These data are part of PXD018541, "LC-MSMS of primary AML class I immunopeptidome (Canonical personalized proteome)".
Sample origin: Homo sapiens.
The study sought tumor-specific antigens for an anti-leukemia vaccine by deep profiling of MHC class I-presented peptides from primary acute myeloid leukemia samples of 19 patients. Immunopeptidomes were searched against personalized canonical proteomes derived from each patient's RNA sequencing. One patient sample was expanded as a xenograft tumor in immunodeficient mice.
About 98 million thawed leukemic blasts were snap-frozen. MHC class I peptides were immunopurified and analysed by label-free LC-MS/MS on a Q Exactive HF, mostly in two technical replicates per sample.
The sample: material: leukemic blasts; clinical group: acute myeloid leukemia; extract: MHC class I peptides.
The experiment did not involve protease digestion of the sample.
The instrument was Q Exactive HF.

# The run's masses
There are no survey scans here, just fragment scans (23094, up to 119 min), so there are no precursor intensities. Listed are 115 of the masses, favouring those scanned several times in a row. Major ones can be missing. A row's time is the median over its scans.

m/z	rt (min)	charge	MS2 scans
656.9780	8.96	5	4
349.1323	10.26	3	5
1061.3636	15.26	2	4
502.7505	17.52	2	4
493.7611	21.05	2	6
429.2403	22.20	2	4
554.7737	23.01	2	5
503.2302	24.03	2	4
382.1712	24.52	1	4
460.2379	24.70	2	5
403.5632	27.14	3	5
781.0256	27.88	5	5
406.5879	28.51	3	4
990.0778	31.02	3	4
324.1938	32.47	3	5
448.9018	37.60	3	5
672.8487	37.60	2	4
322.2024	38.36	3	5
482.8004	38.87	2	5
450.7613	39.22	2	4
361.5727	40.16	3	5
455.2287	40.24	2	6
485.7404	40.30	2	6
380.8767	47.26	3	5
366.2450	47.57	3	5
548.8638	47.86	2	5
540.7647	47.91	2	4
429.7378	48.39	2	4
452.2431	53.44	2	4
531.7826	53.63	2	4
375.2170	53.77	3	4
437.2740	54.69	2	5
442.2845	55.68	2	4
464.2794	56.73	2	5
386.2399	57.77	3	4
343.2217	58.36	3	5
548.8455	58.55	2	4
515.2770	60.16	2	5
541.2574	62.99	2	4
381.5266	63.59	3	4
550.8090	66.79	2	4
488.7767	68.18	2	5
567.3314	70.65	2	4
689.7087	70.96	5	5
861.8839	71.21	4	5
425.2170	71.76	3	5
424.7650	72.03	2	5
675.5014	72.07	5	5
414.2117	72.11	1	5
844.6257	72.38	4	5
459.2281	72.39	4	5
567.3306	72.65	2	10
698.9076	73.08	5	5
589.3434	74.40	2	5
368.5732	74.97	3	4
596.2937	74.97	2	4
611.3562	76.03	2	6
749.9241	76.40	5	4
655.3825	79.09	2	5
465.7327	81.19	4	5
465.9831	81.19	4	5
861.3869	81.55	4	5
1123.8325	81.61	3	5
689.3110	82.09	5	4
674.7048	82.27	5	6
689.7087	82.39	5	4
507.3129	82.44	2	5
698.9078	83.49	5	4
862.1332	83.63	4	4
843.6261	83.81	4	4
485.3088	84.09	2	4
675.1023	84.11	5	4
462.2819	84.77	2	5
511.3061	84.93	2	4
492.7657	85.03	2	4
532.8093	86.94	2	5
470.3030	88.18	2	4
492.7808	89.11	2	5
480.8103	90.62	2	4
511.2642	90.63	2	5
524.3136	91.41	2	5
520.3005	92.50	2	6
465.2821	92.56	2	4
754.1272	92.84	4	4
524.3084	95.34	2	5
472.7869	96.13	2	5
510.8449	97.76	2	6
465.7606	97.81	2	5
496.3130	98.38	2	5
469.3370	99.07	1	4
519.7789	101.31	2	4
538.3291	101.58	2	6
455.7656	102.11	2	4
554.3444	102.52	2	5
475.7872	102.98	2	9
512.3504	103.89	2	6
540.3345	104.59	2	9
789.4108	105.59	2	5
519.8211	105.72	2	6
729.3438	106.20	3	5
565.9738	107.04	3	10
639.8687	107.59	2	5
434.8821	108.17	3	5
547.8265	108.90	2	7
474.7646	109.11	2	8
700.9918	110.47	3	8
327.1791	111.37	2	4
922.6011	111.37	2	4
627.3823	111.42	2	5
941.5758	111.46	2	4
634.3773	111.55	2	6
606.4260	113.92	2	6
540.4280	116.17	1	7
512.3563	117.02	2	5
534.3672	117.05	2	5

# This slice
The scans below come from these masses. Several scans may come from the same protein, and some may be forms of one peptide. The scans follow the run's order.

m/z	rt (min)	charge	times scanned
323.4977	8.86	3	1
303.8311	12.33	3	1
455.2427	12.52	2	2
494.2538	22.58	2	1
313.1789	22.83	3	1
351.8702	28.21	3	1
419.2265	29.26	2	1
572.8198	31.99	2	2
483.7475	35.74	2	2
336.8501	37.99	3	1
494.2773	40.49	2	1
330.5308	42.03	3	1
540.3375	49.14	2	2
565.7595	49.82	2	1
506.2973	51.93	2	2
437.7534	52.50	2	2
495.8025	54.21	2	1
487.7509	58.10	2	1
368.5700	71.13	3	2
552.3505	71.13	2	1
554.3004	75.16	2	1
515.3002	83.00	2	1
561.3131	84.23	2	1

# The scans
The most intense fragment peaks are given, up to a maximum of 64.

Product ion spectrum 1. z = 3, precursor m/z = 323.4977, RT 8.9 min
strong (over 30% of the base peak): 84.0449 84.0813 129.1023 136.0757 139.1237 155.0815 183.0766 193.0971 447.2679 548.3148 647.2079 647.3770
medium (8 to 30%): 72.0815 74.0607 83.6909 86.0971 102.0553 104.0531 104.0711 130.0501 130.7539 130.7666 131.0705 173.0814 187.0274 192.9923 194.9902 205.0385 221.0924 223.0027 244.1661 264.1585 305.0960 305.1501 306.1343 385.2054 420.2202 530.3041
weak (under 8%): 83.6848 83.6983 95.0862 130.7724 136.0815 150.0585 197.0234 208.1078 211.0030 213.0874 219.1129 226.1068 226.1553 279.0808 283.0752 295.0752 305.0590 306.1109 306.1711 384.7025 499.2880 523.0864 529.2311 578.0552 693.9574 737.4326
Leading candidate: EAGYTSRGK
Assignment confidence: 99%
Protein: ATP-dependent RNA helicase DHX8 (DHX8, Q14562)
Peak labels: immonium Y at 136.08, y5+ at 548.31, immonium E-H2O at 84.04, y4+ at 447.27, immonium K-NH3 at 84.08, y1-H2O+ at 129.10, b2-H2O+ at 183.08, a1+ at 102.06, y1++ at 74.06, y8++ at 420.22, y5-H2O+ at 530.30, y7++ at 384.70

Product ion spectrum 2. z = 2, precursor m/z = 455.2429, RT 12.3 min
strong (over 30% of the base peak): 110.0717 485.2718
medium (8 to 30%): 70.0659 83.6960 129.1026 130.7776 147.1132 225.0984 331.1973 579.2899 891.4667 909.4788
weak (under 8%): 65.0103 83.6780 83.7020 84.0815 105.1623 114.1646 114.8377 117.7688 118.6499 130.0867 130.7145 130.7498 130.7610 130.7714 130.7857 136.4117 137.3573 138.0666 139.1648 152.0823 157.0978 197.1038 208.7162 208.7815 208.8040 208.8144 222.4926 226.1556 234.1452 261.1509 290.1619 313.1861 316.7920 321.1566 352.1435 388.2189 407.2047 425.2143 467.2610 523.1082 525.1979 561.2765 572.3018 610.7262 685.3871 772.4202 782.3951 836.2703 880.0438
Leading candidate: HSLSPGPSK
Assignment confidence: 99%
Protein: Serine/threonine-protein kinase pim-1 (PIM1, P11309)
Peak labels: immonium H at 110.07, y5+ at 485.27, b2+ at 225.10, immonium P at 70.07, precursor+ at 909.48, y1-H2O+ at 129.10, y1+ at 147.11, b6+ at 579.29, y3+ at 331.20, y8+ at 772.42, immonium K-NH3 at 84.08, b4+ at 425.21, y7+ at 685.39, b4-H2O+ at 407.20, y1-NH3+ at 130.09, y6+ at 572.30, b6-H2O+ at 561.28, y5-H2O+ at 467.26, y3-H2O+ at 313.19, y4+ at 388.22, y2+ at 234.15, a2+ at 197.10

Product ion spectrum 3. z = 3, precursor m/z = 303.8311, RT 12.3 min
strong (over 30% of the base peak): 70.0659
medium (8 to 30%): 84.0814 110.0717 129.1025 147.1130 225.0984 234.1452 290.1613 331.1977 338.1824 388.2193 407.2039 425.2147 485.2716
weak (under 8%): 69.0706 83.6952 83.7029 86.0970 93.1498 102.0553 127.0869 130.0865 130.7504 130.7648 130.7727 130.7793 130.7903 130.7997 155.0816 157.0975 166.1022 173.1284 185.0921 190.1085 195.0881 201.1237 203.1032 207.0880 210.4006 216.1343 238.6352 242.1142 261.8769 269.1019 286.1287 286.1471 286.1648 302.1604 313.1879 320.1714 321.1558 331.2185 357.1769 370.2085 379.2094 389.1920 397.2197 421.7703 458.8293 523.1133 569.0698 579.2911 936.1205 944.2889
The same neutral mass as scan 2, at another charge and at about the same time. The peaks in common include scan 2's b2+, b4+, b6+, y1+, y2+, y3+, y4+ and y5+.
Leading candidate: HSLSPGPSK
Assignment confidence: 99%
Protein: Serine/threonine-protein kinase pim-1 (PIM1, P11309)
Peak labels: immonium P at 70.07, y4+ at 388.22, immonium H at 110.07, b4-H2O+ at 407.20, b4+ at 425.21, y5+ at 485.27, b2+ at 225.10, y3+ at 331.20, b3+ at 338.18, y2+ at 234.15, y1-H2O+ at 129.10, immonium K-NH3 at 84.08, y1+ at 147.11, internal PG-CO at 127.09, internal PG at 155.08, y1-NH3+ at 130.09, b3-H2O+ at 320.17, y2-H2O+ at 216.13, y3-H2O++ at 157.10, y4-H2O+ at 370.21, internal SP at 185.09, y3-H2O+ at 313.19, immonium L/I at 86.10, b2-H2O+ at 207.09, internal SL at 201.12, internal SPG at 242.11, a4+ at 397.22, y3++ at 166.10, internal SL-CO at 173.13, b6+ at 579.29

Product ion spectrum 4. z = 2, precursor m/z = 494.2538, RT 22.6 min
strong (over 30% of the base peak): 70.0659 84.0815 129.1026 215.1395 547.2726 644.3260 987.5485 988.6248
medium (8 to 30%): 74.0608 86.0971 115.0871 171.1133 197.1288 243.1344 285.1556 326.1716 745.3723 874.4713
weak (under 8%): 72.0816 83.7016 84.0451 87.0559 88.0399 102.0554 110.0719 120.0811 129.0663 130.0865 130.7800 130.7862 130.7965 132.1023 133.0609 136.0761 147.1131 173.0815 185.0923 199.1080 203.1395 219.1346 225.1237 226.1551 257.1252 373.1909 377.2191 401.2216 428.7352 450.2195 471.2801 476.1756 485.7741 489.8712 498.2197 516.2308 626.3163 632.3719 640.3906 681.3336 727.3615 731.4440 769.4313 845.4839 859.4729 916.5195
Leading candidate: EITPPSSEK
Assignment confidence: 99%
Protein: Outer dense fiber protein 2 (ODF2, Q5BJF6)
Peak labels: y6+ at 644.33, y1-H2O+ at 129.10, a2+ at 215.14, immonium K-NH3 at 84.08, y5+ at 547.27, immonium P at 70.07, immonium L/I at 86.10, immonium T at 74.06, y7+ at 745.37, b3-H2O+ at 326.17, b2+ at 243.13, internal TP-CO at 171.11, immonium E-H2O at 84.05, a1+ at 102.06, y1+ at 147.11, b2-H2O+ at 225.12, internal TP at 199.11, y6-H2O+ at 626.32, internal PPSSE at 498.22, y1-NH3+ at 130.09, y4+ at 450.22, y7-H2O+ at 727.36, internal PS at 185.09, y7++ at 373.19

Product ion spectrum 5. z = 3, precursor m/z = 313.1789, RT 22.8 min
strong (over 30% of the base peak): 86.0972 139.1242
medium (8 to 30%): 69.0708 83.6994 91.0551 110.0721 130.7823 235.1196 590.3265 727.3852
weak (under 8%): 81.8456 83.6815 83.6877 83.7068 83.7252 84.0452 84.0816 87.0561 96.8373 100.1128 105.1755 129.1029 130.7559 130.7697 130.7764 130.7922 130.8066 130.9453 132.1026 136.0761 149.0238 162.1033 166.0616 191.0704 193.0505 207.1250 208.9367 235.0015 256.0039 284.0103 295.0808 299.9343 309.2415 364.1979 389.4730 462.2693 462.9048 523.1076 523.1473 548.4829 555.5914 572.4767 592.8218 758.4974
Leading candidate: IPHQRSSL
Assignment confidence: 85%
Could also be: another sequence or form 15%
Protein: Germinal center-associated signaling and motility-like protein (GCSAML, Q5JQS6)
Peak labels: immonium L/I at 86.10, y5+ at 590.33, internal PH at 235.12, y6+ at 727.39, immonium H at 110.07, internal PH-CO at 207.13, immonium Q-NH3 at 84.05, y6++ at 364.20, y1+ at 132.10, y4+ at 462.27

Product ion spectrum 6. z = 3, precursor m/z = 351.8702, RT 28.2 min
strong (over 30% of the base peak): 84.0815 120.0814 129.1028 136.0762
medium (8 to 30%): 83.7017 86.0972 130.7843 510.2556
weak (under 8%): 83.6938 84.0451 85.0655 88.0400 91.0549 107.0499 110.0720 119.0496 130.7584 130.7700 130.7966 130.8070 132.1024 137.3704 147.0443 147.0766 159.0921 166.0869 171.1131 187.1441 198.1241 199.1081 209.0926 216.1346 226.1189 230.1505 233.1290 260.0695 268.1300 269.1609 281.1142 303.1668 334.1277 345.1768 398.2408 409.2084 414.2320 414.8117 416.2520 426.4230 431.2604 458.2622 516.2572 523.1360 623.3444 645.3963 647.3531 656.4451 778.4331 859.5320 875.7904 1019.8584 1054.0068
Leading candidate: KSSKLTKDF
Assignment confidence: 99%
Protein: Myosin-9 (MYH9, P35579)
Peak labels: immonium K-NH3 at 84.08, immonium F at 120.08, immonium L/I at 86.10, y4+ at 510.26, y1+ at 166.09, y3+ at 409.21, b2+ at 216.13, b3+ at 303.17, b4+ at 431.26, y5+ at 623.34, internal LTKD at 458.26, immonium D at 88.04, b2-H2O+ at 198.12, b2-NH3+ at 199.11, b4-NH3+ at 414.23, b6+ at 645.40, internal SSKL at 416.25, internal TKD at 345.18, y2+ at 281.11

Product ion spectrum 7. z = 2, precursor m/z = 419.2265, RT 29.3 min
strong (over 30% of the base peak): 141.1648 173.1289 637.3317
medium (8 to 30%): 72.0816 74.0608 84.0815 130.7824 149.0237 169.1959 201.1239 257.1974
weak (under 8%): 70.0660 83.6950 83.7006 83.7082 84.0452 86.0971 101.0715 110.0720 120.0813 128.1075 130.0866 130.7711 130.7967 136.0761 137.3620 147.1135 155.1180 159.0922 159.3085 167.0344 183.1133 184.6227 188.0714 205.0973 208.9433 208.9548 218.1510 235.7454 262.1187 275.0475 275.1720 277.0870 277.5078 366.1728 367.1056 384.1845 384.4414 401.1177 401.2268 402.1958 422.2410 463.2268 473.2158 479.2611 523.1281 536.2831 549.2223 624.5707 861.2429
Leading candidate: TVTGGFGAK
Assignment confidence: 99%
Protein: Coiled-coil domain-containing protein 86 (CCDC86, Q9H6F5)
Peak labels: a2+ at 173.13, y7+ at 637.33, immonium K-NH3 at 84.08, b2+ at 201.12, immonium V at 72.08, a1+ at 74.06, y3+ at 275.17, y6+ at 536.28, immonium F at 120.08, y1+ at 147.11, y4+ at 422.24, y5+ at 479.26, y2+ at 218.15, y1-NH3+ at 130.09, internal GF at 205.10, internal GGF at 262.12, b2-H2O+ at 183.11

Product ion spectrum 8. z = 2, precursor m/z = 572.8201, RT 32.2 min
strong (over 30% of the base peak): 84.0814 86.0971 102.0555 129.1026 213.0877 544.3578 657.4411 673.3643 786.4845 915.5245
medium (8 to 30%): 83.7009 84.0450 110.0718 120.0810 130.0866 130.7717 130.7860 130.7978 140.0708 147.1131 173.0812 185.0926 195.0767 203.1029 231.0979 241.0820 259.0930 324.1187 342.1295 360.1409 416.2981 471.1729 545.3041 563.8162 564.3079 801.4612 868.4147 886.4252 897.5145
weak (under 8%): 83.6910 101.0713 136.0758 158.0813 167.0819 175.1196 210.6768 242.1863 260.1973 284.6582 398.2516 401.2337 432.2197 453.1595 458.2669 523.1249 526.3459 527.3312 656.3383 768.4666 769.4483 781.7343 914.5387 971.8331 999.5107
Leading candidate: TEQEIQRLK
Assignment confidence: 99%
Protein: Periplakin (PPL, O60437)
Peak labels: y1-H2O+ at 129.10, immonium K-NH3 at 84.08, immonium L/I at 86.10, y4+ at 544.36, y5+ at 657.44, y6+ at 786.48, immonium E at 102.06, b2-H2O+ at 213.09, precursor-NH3++ at 564.31, a2+ at 203.10, immonium E-H2O at 84.05, b2+ at 231.10, y1+ at 147.11, b4-NH3+ at 471.17, y3+ at 416.30, y1-NH3+ at 130.09, b3-NH3+ at 342.13, b7-NH3+ at 868.41, precursor-H2O++ at 563.82, y7-NH3+ at 897.51, y7+ at 914.54, internal IQR at 398.25, y4-H2O+ at 526.35, y2+ at 260.20, y4-NH3+ at 527.33, y6-H2O+ at 768.47, y2-H2O+ at 242.19, immonium Q at 101.07
Probably co-isolated: ETIKQLQER, charge 2, m/z 572.82; its peaks: y1+ at 175.12, y3+ at 432.22, y4+ at 545.30, y5+ at 673.36, y6+ at 801.46

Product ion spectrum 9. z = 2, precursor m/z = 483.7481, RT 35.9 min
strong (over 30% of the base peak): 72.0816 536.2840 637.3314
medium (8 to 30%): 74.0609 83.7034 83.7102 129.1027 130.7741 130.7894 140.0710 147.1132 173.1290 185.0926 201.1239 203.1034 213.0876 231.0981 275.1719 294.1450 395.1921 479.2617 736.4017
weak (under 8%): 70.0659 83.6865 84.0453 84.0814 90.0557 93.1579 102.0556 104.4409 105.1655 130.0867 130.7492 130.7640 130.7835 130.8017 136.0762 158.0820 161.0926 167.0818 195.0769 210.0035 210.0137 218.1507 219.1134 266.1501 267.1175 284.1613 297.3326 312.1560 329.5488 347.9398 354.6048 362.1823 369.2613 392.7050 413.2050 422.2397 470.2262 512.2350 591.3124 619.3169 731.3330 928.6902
Relative to scan 7, the neutral mass is about 129.04 Da heavier. Recurring here: scan 7's y1+, y2+, y3+, y4+, y5+, y6+ and y7+.
Leading candidate: ETVTGGFGAK
Assignment confidence: 99%
Protein: Coiled-coil domain-containing protein 86 (CCDC86, Q9H6F5)
Peak labels: immonium V at 72.08, y7+ at 637.33, y6+ at 536.28, y8+ at 736.40, b2-H2O+ at 213.09, a2+ at 203.10, y5+ at 479.26, y1-H2O+ at 129.10, y3+ at 275.17, y2-NH3+ at 201.12, immonium T at 74.06, b2+ at 231.10, y1+ at 147.11, a1+ at 102.06, b4-H2O+ at 413.21, y4+ at 422.24, y2+ at 218.15, b3-H2O+ at 312.16, immonium E-H2O at 84.05, b8-H2O+ at 731.33, y7-H2O+ at 619.32, b5-H2O+ at 470.23, y1-NH3+ at 130.09, immonium K-NH3 at 84.08

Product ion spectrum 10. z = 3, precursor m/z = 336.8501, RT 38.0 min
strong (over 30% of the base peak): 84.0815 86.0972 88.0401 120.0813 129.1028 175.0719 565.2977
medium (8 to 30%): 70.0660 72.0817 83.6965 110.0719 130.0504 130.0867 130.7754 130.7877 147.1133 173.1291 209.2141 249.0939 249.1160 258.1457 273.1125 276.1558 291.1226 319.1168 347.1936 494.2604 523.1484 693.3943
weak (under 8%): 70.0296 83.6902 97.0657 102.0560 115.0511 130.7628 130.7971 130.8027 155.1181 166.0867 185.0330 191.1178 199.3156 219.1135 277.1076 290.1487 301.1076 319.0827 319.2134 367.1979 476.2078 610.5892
Leading candidate: DSIKAFAEK
Assignment confidence: 99%
Protein: Kinetochore protein Spc25 (SPC25, Q9HBM1)
Peak labels: y1-H2O+ at 129.10, immonium F at 120.08, immonium K-NH3 at 84.08, immonium L/I at 86.10, a1+ at 88.04, a2+ at 175.07, y5+ at 565.30, y1+ at 147.11, y3+ at 347.19, y1-NH3+ at 130.09, b5++ at 258.15, y6+ at 693.39, y4+ at 494.26, y2+ at 276.16, b7++ at 367.20, internal AFA at 290.15, internal AF at 219.11, immonium E at 102.06, internal AF-CO at 191.12

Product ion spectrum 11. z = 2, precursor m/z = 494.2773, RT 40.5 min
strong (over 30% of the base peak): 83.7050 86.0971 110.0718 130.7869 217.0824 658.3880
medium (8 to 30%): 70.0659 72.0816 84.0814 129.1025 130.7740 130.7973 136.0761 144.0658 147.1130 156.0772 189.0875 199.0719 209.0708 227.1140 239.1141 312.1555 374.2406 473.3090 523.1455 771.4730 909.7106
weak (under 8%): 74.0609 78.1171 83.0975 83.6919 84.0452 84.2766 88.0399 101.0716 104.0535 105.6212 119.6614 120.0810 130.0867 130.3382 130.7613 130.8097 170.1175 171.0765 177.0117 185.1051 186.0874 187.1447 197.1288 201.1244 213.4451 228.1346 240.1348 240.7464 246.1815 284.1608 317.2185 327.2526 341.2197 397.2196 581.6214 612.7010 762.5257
Leading candidate: DTLGQVGAVK
Assignment confidence: 99%
Protein: Histone deacetylase 9 (HDAC9, Q9UKV0)
Peak labels: immonium L/I at 86.10, y7+ at 658.39, b2+ at 217.08, a2+ at 189.09, y1-H2O+ at 129.10, immonium K-NH3 at 84.08, b2-H2O+ at 199.07, y8+ at 771.47, y5+ at 473.31, y4+ at 374.24, b3-H2O+ at 312.16, y1+ at 147.11, immonium V at 72.08, y2+ at 246.18, y1-NH3+ at 130.09, immonium Q-NH3 at 84.05, y3+ at 317.22, immonium T at 74.06, internal QV at 228.13, immonium Q at 101.07, a1+ at 88.04, internal GQ at 186.09

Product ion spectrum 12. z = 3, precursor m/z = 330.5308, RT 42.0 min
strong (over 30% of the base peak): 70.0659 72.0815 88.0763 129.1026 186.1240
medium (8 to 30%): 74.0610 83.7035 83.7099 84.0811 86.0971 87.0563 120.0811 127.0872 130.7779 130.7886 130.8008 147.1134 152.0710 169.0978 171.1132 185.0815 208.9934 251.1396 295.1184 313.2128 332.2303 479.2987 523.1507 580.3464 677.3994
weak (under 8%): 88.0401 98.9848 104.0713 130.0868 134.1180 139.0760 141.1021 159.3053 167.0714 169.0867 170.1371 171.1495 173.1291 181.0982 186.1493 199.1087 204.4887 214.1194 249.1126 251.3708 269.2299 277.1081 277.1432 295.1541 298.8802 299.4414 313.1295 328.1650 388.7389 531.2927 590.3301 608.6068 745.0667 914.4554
Leading candidate: NVVPTFGKK
Assignment confidence: 99%
Protein: Ubiquitin-like FUBI-ribosomal protein eS30 fusion protein (FAU, P62861)
Peak labels: immonium V at 72.08, immonium P at 70.07, a2+ at 186.12, y1-H2O+ at 129.10, immonium F at 120.08, y5+ at 580.35, y4+ at 479.30, immonium K-NH3 at 84.08, y6+ at 677.40, a1+ at 87.06, y1+ at 147.11, y3+ at 332.23, y1++ at 74.06, internal PT-CO at 171.11, internal PTFGK at 531.29, b2+ at 214.12, internal PT at 199.11, y1-NH3+ at 130.09, internal PT-H2O at 181.10, y7++ at 388.74

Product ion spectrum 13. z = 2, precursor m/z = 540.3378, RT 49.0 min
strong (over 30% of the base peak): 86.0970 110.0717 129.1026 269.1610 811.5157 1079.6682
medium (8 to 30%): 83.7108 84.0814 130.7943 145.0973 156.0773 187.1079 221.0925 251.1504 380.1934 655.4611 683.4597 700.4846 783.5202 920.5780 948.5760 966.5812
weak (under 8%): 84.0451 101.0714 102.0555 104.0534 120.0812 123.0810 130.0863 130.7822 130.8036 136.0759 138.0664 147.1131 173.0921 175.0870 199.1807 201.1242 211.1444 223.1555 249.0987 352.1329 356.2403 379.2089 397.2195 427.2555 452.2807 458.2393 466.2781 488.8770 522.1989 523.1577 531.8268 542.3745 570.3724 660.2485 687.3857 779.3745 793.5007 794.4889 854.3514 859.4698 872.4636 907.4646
Leading candidate: KARTILQHL
Assignment confidence: 99%
Protein: Pre-mRNA-processing-splicing factor 8 (PRPF8, Q6P2Q9)
Peak labels: b7+ at 811.52, immonium H at 110.07, y2+ at 269.16, precursor+ at 1079.67, immonium L/I at 86.10, immonium K-NH3 at 84.08, b6+ at 683.46, a8+ at 920.58, a7+ at 783.52, b8+ at 948.58, y2-H2O+ at 251.15, a6+ at 655.46, y3-NH3+ at 380.19, b7-NH3+ at 794.49, immonium Q-NH3 at 84.05, immonium Q at 101.07, b5+ at 570.37, y3-H2O+ at 379.21, a5+ at 542.37, y3+ at 397.22, precursor-NH3++ at 531.83, b7-H2O+ at 793.50, b3+ at 356.24, b8-NH3++ at 466.28

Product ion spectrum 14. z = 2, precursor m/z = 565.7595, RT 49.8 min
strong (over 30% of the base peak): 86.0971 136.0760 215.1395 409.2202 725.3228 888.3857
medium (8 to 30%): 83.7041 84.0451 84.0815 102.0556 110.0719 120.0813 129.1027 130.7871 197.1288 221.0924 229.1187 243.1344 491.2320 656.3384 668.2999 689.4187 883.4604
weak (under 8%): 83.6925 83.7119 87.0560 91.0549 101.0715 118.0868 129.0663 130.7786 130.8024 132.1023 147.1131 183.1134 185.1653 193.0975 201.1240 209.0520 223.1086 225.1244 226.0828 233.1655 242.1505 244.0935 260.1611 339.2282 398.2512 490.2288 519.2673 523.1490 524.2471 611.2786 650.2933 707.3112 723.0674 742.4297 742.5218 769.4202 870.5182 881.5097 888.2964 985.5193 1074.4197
Leading candidate: EIYGGSDSRF
Assignment confidence: 99%
Protein: Splicing factor 3B subunit 1 (SF3B1, O75533)
Peak labels: immonium Y at 136.08, y7+ at 725.32, a2+ at 215.14, y8+ at 888.39, immonium L/I at 86.10, y3+ at 409.22, y6+ at 668.30, b2+ at 243.13, a1+ at 102.06, immonium E-H2O at 84.05, immonium F at 120.08, internal YG at 221.09, y5+ at 611.28, b2-H2O+ at 225.12, y4+ at 524.25, y7-H2O+ at 707.31, internal YG-CO at 193.10, y6-H2O+ at 650.29

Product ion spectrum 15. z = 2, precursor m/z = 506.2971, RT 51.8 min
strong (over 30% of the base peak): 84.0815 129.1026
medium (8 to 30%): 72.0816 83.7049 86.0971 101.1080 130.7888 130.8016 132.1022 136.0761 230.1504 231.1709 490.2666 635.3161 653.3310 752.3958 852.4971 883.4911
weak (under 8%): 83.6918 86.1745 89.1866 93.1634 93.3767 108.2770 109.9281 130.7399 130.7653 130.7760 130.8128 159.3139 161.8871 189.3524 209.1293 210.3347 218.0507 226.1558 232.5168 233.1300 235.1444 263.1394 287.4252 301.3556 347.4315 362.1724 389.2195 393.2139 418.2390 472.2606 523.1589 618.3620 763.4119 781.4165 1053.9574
Leading candidate: KPYTKYVL
Assignment confidence: 99%
Protein: Receptor-type tyrosine-protein phosphatase C (PTPRC, P08575)
Peak labels: immonium K-NH3 at 84.08, immonium V at 72.08, immonium L/I at 86.10, immonium Y at 136.08, y7+ at 883.49, internal PYTKYV at 752.40, b4+ at 490.27, internal PYTKY at 653.33, a1+ at 101.11, y1+ at 132.10, y2+ at 231.17, internal PYT at 362.17, b5+ at 618.36, b2+ at 226.16, b6-H2O+ at 763.41, b2-NH3+ at 209.13, internal YTK at 393.21, b3+ at 389.22, b4-H2O+ at 472.26

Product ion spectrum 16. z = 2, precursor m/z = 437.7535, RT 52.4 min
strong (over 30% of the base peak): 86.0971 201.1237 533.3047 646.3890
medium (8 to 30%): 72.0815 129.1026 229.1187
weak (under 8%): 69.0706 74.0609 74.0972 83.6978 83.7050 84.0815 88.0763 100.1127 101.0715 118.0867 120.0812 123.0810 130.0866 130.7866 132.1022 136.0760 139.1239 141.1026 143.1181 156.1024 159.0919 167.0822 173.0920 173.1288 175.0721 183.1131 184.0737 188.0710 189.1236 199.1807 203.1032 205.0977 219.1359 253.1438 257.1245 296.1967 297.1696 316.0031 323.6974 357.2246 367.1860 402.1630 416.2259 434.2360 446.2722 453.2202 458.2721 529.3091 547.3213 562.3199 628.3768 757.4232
Leading candidate: DLISRTAV
Assignment confidence: 75%
Could also be: DLLSRTAV 10%; another sequence or form 15%
Protein: Splicing factor 3B subunit 1 (SF3B1, O75533) (or a close relative)
Peak labels, taking the likeliest candidate: a2+ at 201.12, immonium L/I at 86.10, y5+ at 533.30, y6+ at 646.39, b2+ at 229.12, immonium V at 72.08, y1+ at 118.09, y4+ at 446.27, internal ISR at 357.22, y6-H2O+ at 628.38, internal TA at 173.09, immonium T at 74.06, internal SRTA at 416.23, y2+ at 189.12, b7+ at 757.42, internal ISRT at 458.27, y6++ at 323.70

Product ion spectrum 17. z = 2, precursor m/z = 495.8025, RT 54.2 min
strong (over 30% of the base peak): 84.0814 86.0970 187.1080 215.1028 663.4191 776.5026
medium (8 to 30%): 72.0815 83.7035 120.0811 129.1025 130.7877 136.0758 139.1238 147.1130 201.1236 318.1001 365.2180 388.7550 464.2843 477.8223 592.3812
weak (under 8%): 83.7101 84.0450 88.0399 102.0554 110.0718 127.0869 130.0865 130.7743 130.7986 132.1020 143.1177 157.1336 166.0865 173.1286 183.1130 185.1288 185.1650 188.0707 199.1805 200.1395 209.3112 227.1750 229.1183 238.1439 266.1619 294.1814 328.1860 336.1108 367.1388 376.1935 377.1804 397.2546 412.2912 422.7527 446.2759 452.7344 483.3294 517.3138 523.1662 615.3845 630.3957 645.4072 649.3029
Leading candidate: DVIAKVAFK
Assignment confidence: 99%
Protein: Trafficking protein particle complex subunit 3 (TRAPPC3, O43617)
Peak labels: immonium L/I at 86.10, a2+ at 187.11, y6+ at 663.42, y7+ at 776.50, b2+ at 215.10, immonium K-NH3 at 84.08, y1-H2O+ at 129.10, immonium F at 120.08, immonium V at 72.08, y5+ at 592.38, y1+ at 147.11, y7++ at 388.76, y4+ at 464.28, y3+ at 365.22, b3+ at 328.19, y1-NH3+ at 130.09, y2+ at 294.18, b8++ at 422.75, internal IA at 185.13, internal AK at 200.14, y4-H2O+ at 446.28, internal VIAK at 412.29, a1+ at 88.04, internal IA-CO at 157.13

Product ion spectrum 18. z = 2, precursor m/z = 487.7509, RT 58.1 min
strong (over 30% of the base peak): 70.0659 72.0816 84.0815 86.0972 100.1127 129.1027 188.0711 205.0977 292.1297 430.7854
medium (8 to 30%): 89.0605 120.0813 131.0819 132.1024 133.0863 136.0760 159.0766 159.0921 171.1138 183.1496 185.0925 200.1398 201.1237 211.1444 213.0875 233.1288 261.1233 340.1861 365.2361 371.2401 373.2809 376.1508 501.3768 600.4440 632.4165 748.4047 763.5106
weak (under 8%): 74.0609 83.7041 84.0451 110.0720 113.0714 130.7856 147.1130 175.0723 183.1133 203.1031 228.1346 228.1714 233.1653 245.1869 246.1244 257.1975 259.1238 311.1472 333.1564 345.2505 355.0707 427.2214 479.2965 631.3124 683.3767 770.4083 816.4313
Leading candidate: GTGKPLESW
Assignment confidence: 98%
Protein: mRNA-decapping enzyme 1B (DCP1B, Q8IZD4)
Peak labels: immonium L/I at 86.10, immonium P at 70.07, y1+ at 205.10, y2+ at 292.13, immonium K-NH3 at 84.08, immonium W at 159.09, a2+ at 131.08, internal PLE at 340.19, b2+ at 159.08, immonium T at 74.06, immonium E-H2O at 84.05, b7+ at 683.38, y7+ at 816.43, internal PLES at 427.22, y5+ at 631.31, b8+ at 770.41

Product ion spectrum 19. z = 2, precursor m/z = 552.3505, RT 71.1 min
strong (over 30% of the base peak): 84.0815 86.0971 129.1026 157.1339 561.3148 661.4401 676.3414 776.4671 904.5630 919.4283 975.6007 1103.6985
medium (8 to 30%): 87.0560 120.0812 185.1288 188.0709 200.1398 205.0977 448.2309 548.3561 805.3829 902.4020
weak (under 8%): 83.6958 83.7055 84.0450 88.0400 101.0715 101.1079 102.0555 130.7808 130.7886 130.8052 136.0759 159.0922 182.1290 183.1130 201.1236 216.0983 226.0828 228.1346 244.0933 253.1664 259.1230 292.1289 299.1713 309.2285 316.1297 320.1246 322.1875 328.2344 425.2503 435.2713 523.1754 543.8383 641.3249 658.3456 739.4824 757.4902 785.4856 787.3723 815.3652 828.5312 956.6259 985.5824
Leading candidate: KAKDLILRF
Assignment confidence: 98%
Protein: Serine/threonine-protein kinase 38-like (STK38L, Q9Y2H1) (or a close relative)
Peak labels: immonium K-NH3 at 84.08, immonium L/I at 86.10, y6+ at 776.47, y8+ at 975.60, y7+ at 904.56, y5+ at 661.44, precursor+ at 1103.70, b2+ at 200.14, y4+ at 548.36, immonium F at 120.08, a1+ at 101.11, b3+ at 328.23, b2-NH3+ at 183.11, y3+ at 435.27, immonium D at 88.04, b4-H2O+ at 425.25, y2+ at 322.19, b2-H2O+ at 182.13, precursor-NH3++ at 543.84
Probably co-isolated: ALNEDLRSW, charge 2, m/z 552.28; its peaks: b2+ at 185.13, y1+ at 205.10, y2+ at 292.13, b3+ at 299.17, y3+ at 448.23, y4+ at 561.31, y5+ at 676.34, y6+ at 805.38, y7+ at 919.43

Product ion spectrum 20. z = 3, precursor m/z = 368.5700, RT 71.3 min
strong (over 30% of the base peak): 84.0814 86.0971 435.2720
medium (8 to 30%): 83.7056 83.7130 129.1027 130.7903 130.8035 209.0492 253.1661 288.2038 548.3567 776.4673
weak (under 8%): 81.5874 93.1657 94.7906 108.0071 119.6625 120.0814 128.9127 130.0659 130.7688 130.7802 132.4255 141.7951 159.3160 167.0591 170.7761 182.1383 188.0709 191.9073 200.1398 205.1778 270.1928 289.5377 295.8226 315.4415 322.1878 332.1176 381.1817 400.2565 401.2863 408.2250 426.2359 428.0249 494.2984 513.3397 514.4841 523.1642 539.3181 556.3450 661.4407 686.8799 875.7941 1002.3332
The same neutral mass as scan 19, in a different charge state and at about the same time. Shared peaks include scan 19's b2+, y2+, y3+, y4+, y5+ and y6+.
Leading candidate: KAKDLILRF
Assignment confidence: 99%
Protein: Serine/threonine-protein kinase 38-like (STK38L, Q9Y2H1) (or a close relative)
Peak labels: y3+ at 435.27, immonium L/I at 86.10, immonium K-NH3 at 84.08, y4+ at 548.36, y6+ at 776.47, b5-NH3+ at 539.32, b4-NH3+ at 426.24, b2+ at 200.14, y5+ at 661.44, immonium F at 120.08, y2+ at 322.19, b5+ at 556.35, internal LR at 270.19

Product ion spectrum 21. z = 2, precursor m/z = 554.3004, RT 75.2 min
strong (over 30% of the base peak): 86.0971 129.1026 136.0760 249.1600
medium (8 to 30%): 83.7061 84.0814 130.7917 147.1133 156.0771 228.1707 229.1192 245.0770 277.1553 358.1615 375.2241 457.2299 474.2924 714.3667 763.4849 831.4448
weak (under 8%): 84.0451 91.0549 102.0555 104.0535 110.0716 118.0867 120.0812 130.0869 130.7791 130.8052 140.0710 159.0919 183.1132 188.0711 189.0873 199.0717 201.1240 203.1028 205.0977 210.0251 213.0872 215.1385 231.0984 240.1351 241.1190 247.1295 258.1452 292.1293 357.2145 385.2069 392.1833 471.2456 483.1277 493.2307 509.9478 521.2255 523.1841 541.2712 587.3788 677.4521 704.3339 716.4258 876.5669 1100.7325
Leading candidate: YLDEIVKEV
Assignment confidence: 99%
Protein: Nucleoprotein TPR (TPR, P12270)
Peak labels: immonium Y at 136.08, a2+ at 249.16, immonium L/I at 86.10, internal LDE at 358.16, y3+ at 375.22, y7+ at 831.44, immonium K-NH3 at 84.08, internal DE at 245.08, internal VK at 228.17, y2-H2O+ at 229.12, b2+ at 277.16, internal DEIV at 457.23, y4+ at 474.29, y1+ at 118.09, b4+ at 521.23, y3-H2O+ at 357.21, immonium E at 102.06, y5+ at 587.38, b3+ at 392.18, internal LDEI at 471.25, internal KE-H2O at 240.14, immonium E-H2O at 84.05, y6+ at 716.43, a4+ at 493.23, internal KE at 258.15, y2+ at 247.13

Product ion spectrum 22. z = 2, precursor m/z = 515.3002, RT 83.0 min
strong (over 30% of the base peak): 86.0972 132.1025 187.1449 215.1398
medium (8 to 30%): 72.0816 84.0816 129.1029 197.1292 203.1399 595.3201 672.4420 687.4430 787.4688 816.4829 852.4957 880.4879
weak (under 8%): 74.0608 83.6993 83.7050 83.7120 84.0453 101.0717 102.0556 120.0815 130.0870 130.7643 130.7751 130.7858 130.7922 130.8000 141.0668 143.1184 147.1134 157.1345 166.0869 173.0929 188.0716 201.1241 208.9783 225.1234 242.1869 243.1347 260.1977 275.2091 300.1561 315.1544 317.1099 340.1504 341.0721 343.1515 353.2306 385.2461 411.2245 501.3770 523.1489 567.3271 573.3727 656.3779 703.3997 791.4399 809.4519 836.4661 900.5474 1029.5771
Leading candidate: ELDVRITAL
Assignment confidence: 99%
Protein: Nucleoprotein TPR (TPR, P12270)
Peak labels: immonium L/I at 86.10, a2+ at 215.14, y1+ at 132.10, y7+ at 787.47, immonium V at 72.08, b5-H2O+ at 595.32, y2+ at 203.14, b8-H2O+ at 880.49, y6+ at 672.44, b7-H2O+ at 809.45, b2-H2O+ at 225.12, y5+ at 573.37, immonium E-H2O at 84.05, immonium T at 74.06, a1+ at 102.06, b2+ at 243.13, b3-H2O+ at 340.15, internal TA at 173.09, y8+ at 900.55

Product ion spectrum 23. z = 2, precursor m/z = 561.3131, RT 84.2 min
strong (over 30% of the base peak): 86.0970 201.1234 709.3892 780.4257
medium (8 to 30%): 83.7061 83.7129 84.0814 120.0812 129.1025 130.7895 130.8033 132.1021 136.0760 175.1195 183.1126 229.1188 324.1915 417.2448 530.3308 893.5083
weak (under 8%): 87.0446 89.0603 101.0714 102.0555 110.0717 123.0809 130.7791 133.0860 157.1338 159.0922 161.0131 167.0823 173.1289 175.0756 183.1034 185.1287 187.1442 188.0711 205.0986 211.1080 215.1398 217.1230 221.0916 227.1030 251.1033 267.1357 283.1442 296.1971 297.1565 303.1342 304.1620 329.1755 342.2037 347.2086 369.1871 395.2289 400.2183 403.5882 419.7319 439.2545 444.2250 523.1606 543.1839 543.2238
Leading candidate: EVLYSLLER
Assignment confidence: 99%
Protein: MAU2 chromatid cohesion factor homolog (MAU2, Q9Y6X3)
Peak labels: immonium L/I at 86.10, y6+ at 780.43, a2+ at 201.12, y7+ at 893.51, immonium Y at 136.08, b2+ at 229.12, b3-H2O+ at 324.19, y4+ at 530.33, y3+ at 417.24, y1+ at 175.12, a1+ at 102.06, y2+ at 304.16, b3+ at 342.20, y3-NH3+ at 400.22, b2-H2O+ at 211.11, internal YS at 251.10

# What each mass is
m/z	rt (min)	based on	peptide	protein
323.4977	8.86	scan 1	EAGYTSRGK	DHX8
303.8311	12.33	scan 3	HSLSPGPSK	PIM1
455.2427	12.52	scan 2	HSLSPGPSK	PIM1
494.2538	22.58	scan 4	EITPPSSEK	ODF2
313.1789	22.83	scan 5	IPHQRSSL	GCSAML
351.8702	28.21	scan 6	KSSKLTKDF	MYH9
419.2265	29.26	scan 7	TVTGGFGAK	CCDC86
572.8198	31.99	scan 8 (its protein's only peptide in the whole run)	TEQEIQRLK	PPL (rests on one peptide)
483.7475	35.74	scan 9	ETVTGGFGAK	CCDC86
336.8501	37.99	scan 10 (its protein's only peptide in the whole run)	DSIKAFAEK	SPC25 (rests on one peptide)
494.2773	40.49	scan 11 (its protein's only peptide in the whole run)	DTLGQVGAVK	HDAC9 (rests on one peptide)
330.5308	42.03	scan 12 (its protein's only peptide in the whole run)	NVVPTFGKK	FAU (rests on one peptide)
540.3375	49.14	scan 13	KARTILQHL	PRPF8
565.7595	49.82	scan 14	EIYGGSDSRF	SF3B1
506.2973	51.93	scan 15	KPYTKYVL	PTPRC
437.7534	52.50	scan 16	DLISRTAV (I or L uncertain)	SF3B1 (or a close relative)
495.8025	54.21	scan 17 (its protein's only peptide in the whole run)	DVIAKVAFK	TRAPPC3 (rests on one peptide)
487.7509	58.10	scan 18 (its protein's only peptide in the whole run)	GTGKPLESW	DCP1B (rests on one peptide)
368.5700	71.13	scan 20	KAKDLILRF	STK38L (or a close relative)
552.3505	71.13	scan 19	KAKDLILRF	STK38L (or a close relative)
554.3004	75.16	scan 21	YLDEIVKEV	TPR
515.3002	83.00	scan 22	ELDVRITAL	TPR
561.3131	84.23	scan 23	EVLYSLLER	MAU2

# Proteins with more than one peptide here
- Scans 7 and 9: 2 peptides of Coiled-coil domain-containing protein 86 (CCDC86, Q9H6F5). These scans cover residues 203-212 of its 360 residues.
- Scans 14 and 16: 2 peptides of Splicing factor 3B subunit 1 (SF3B1, O75533). These scans cover residues 42-51 and 953-960 of its 1304 residues. 1 of the peptides could also come from a close relative.
- Scans 21 and 22: 2 peptides of Nucleoprotein TPR (TPR, P12270). These scans cover residues 422-430 and 1594-1602 of its 2363 residues.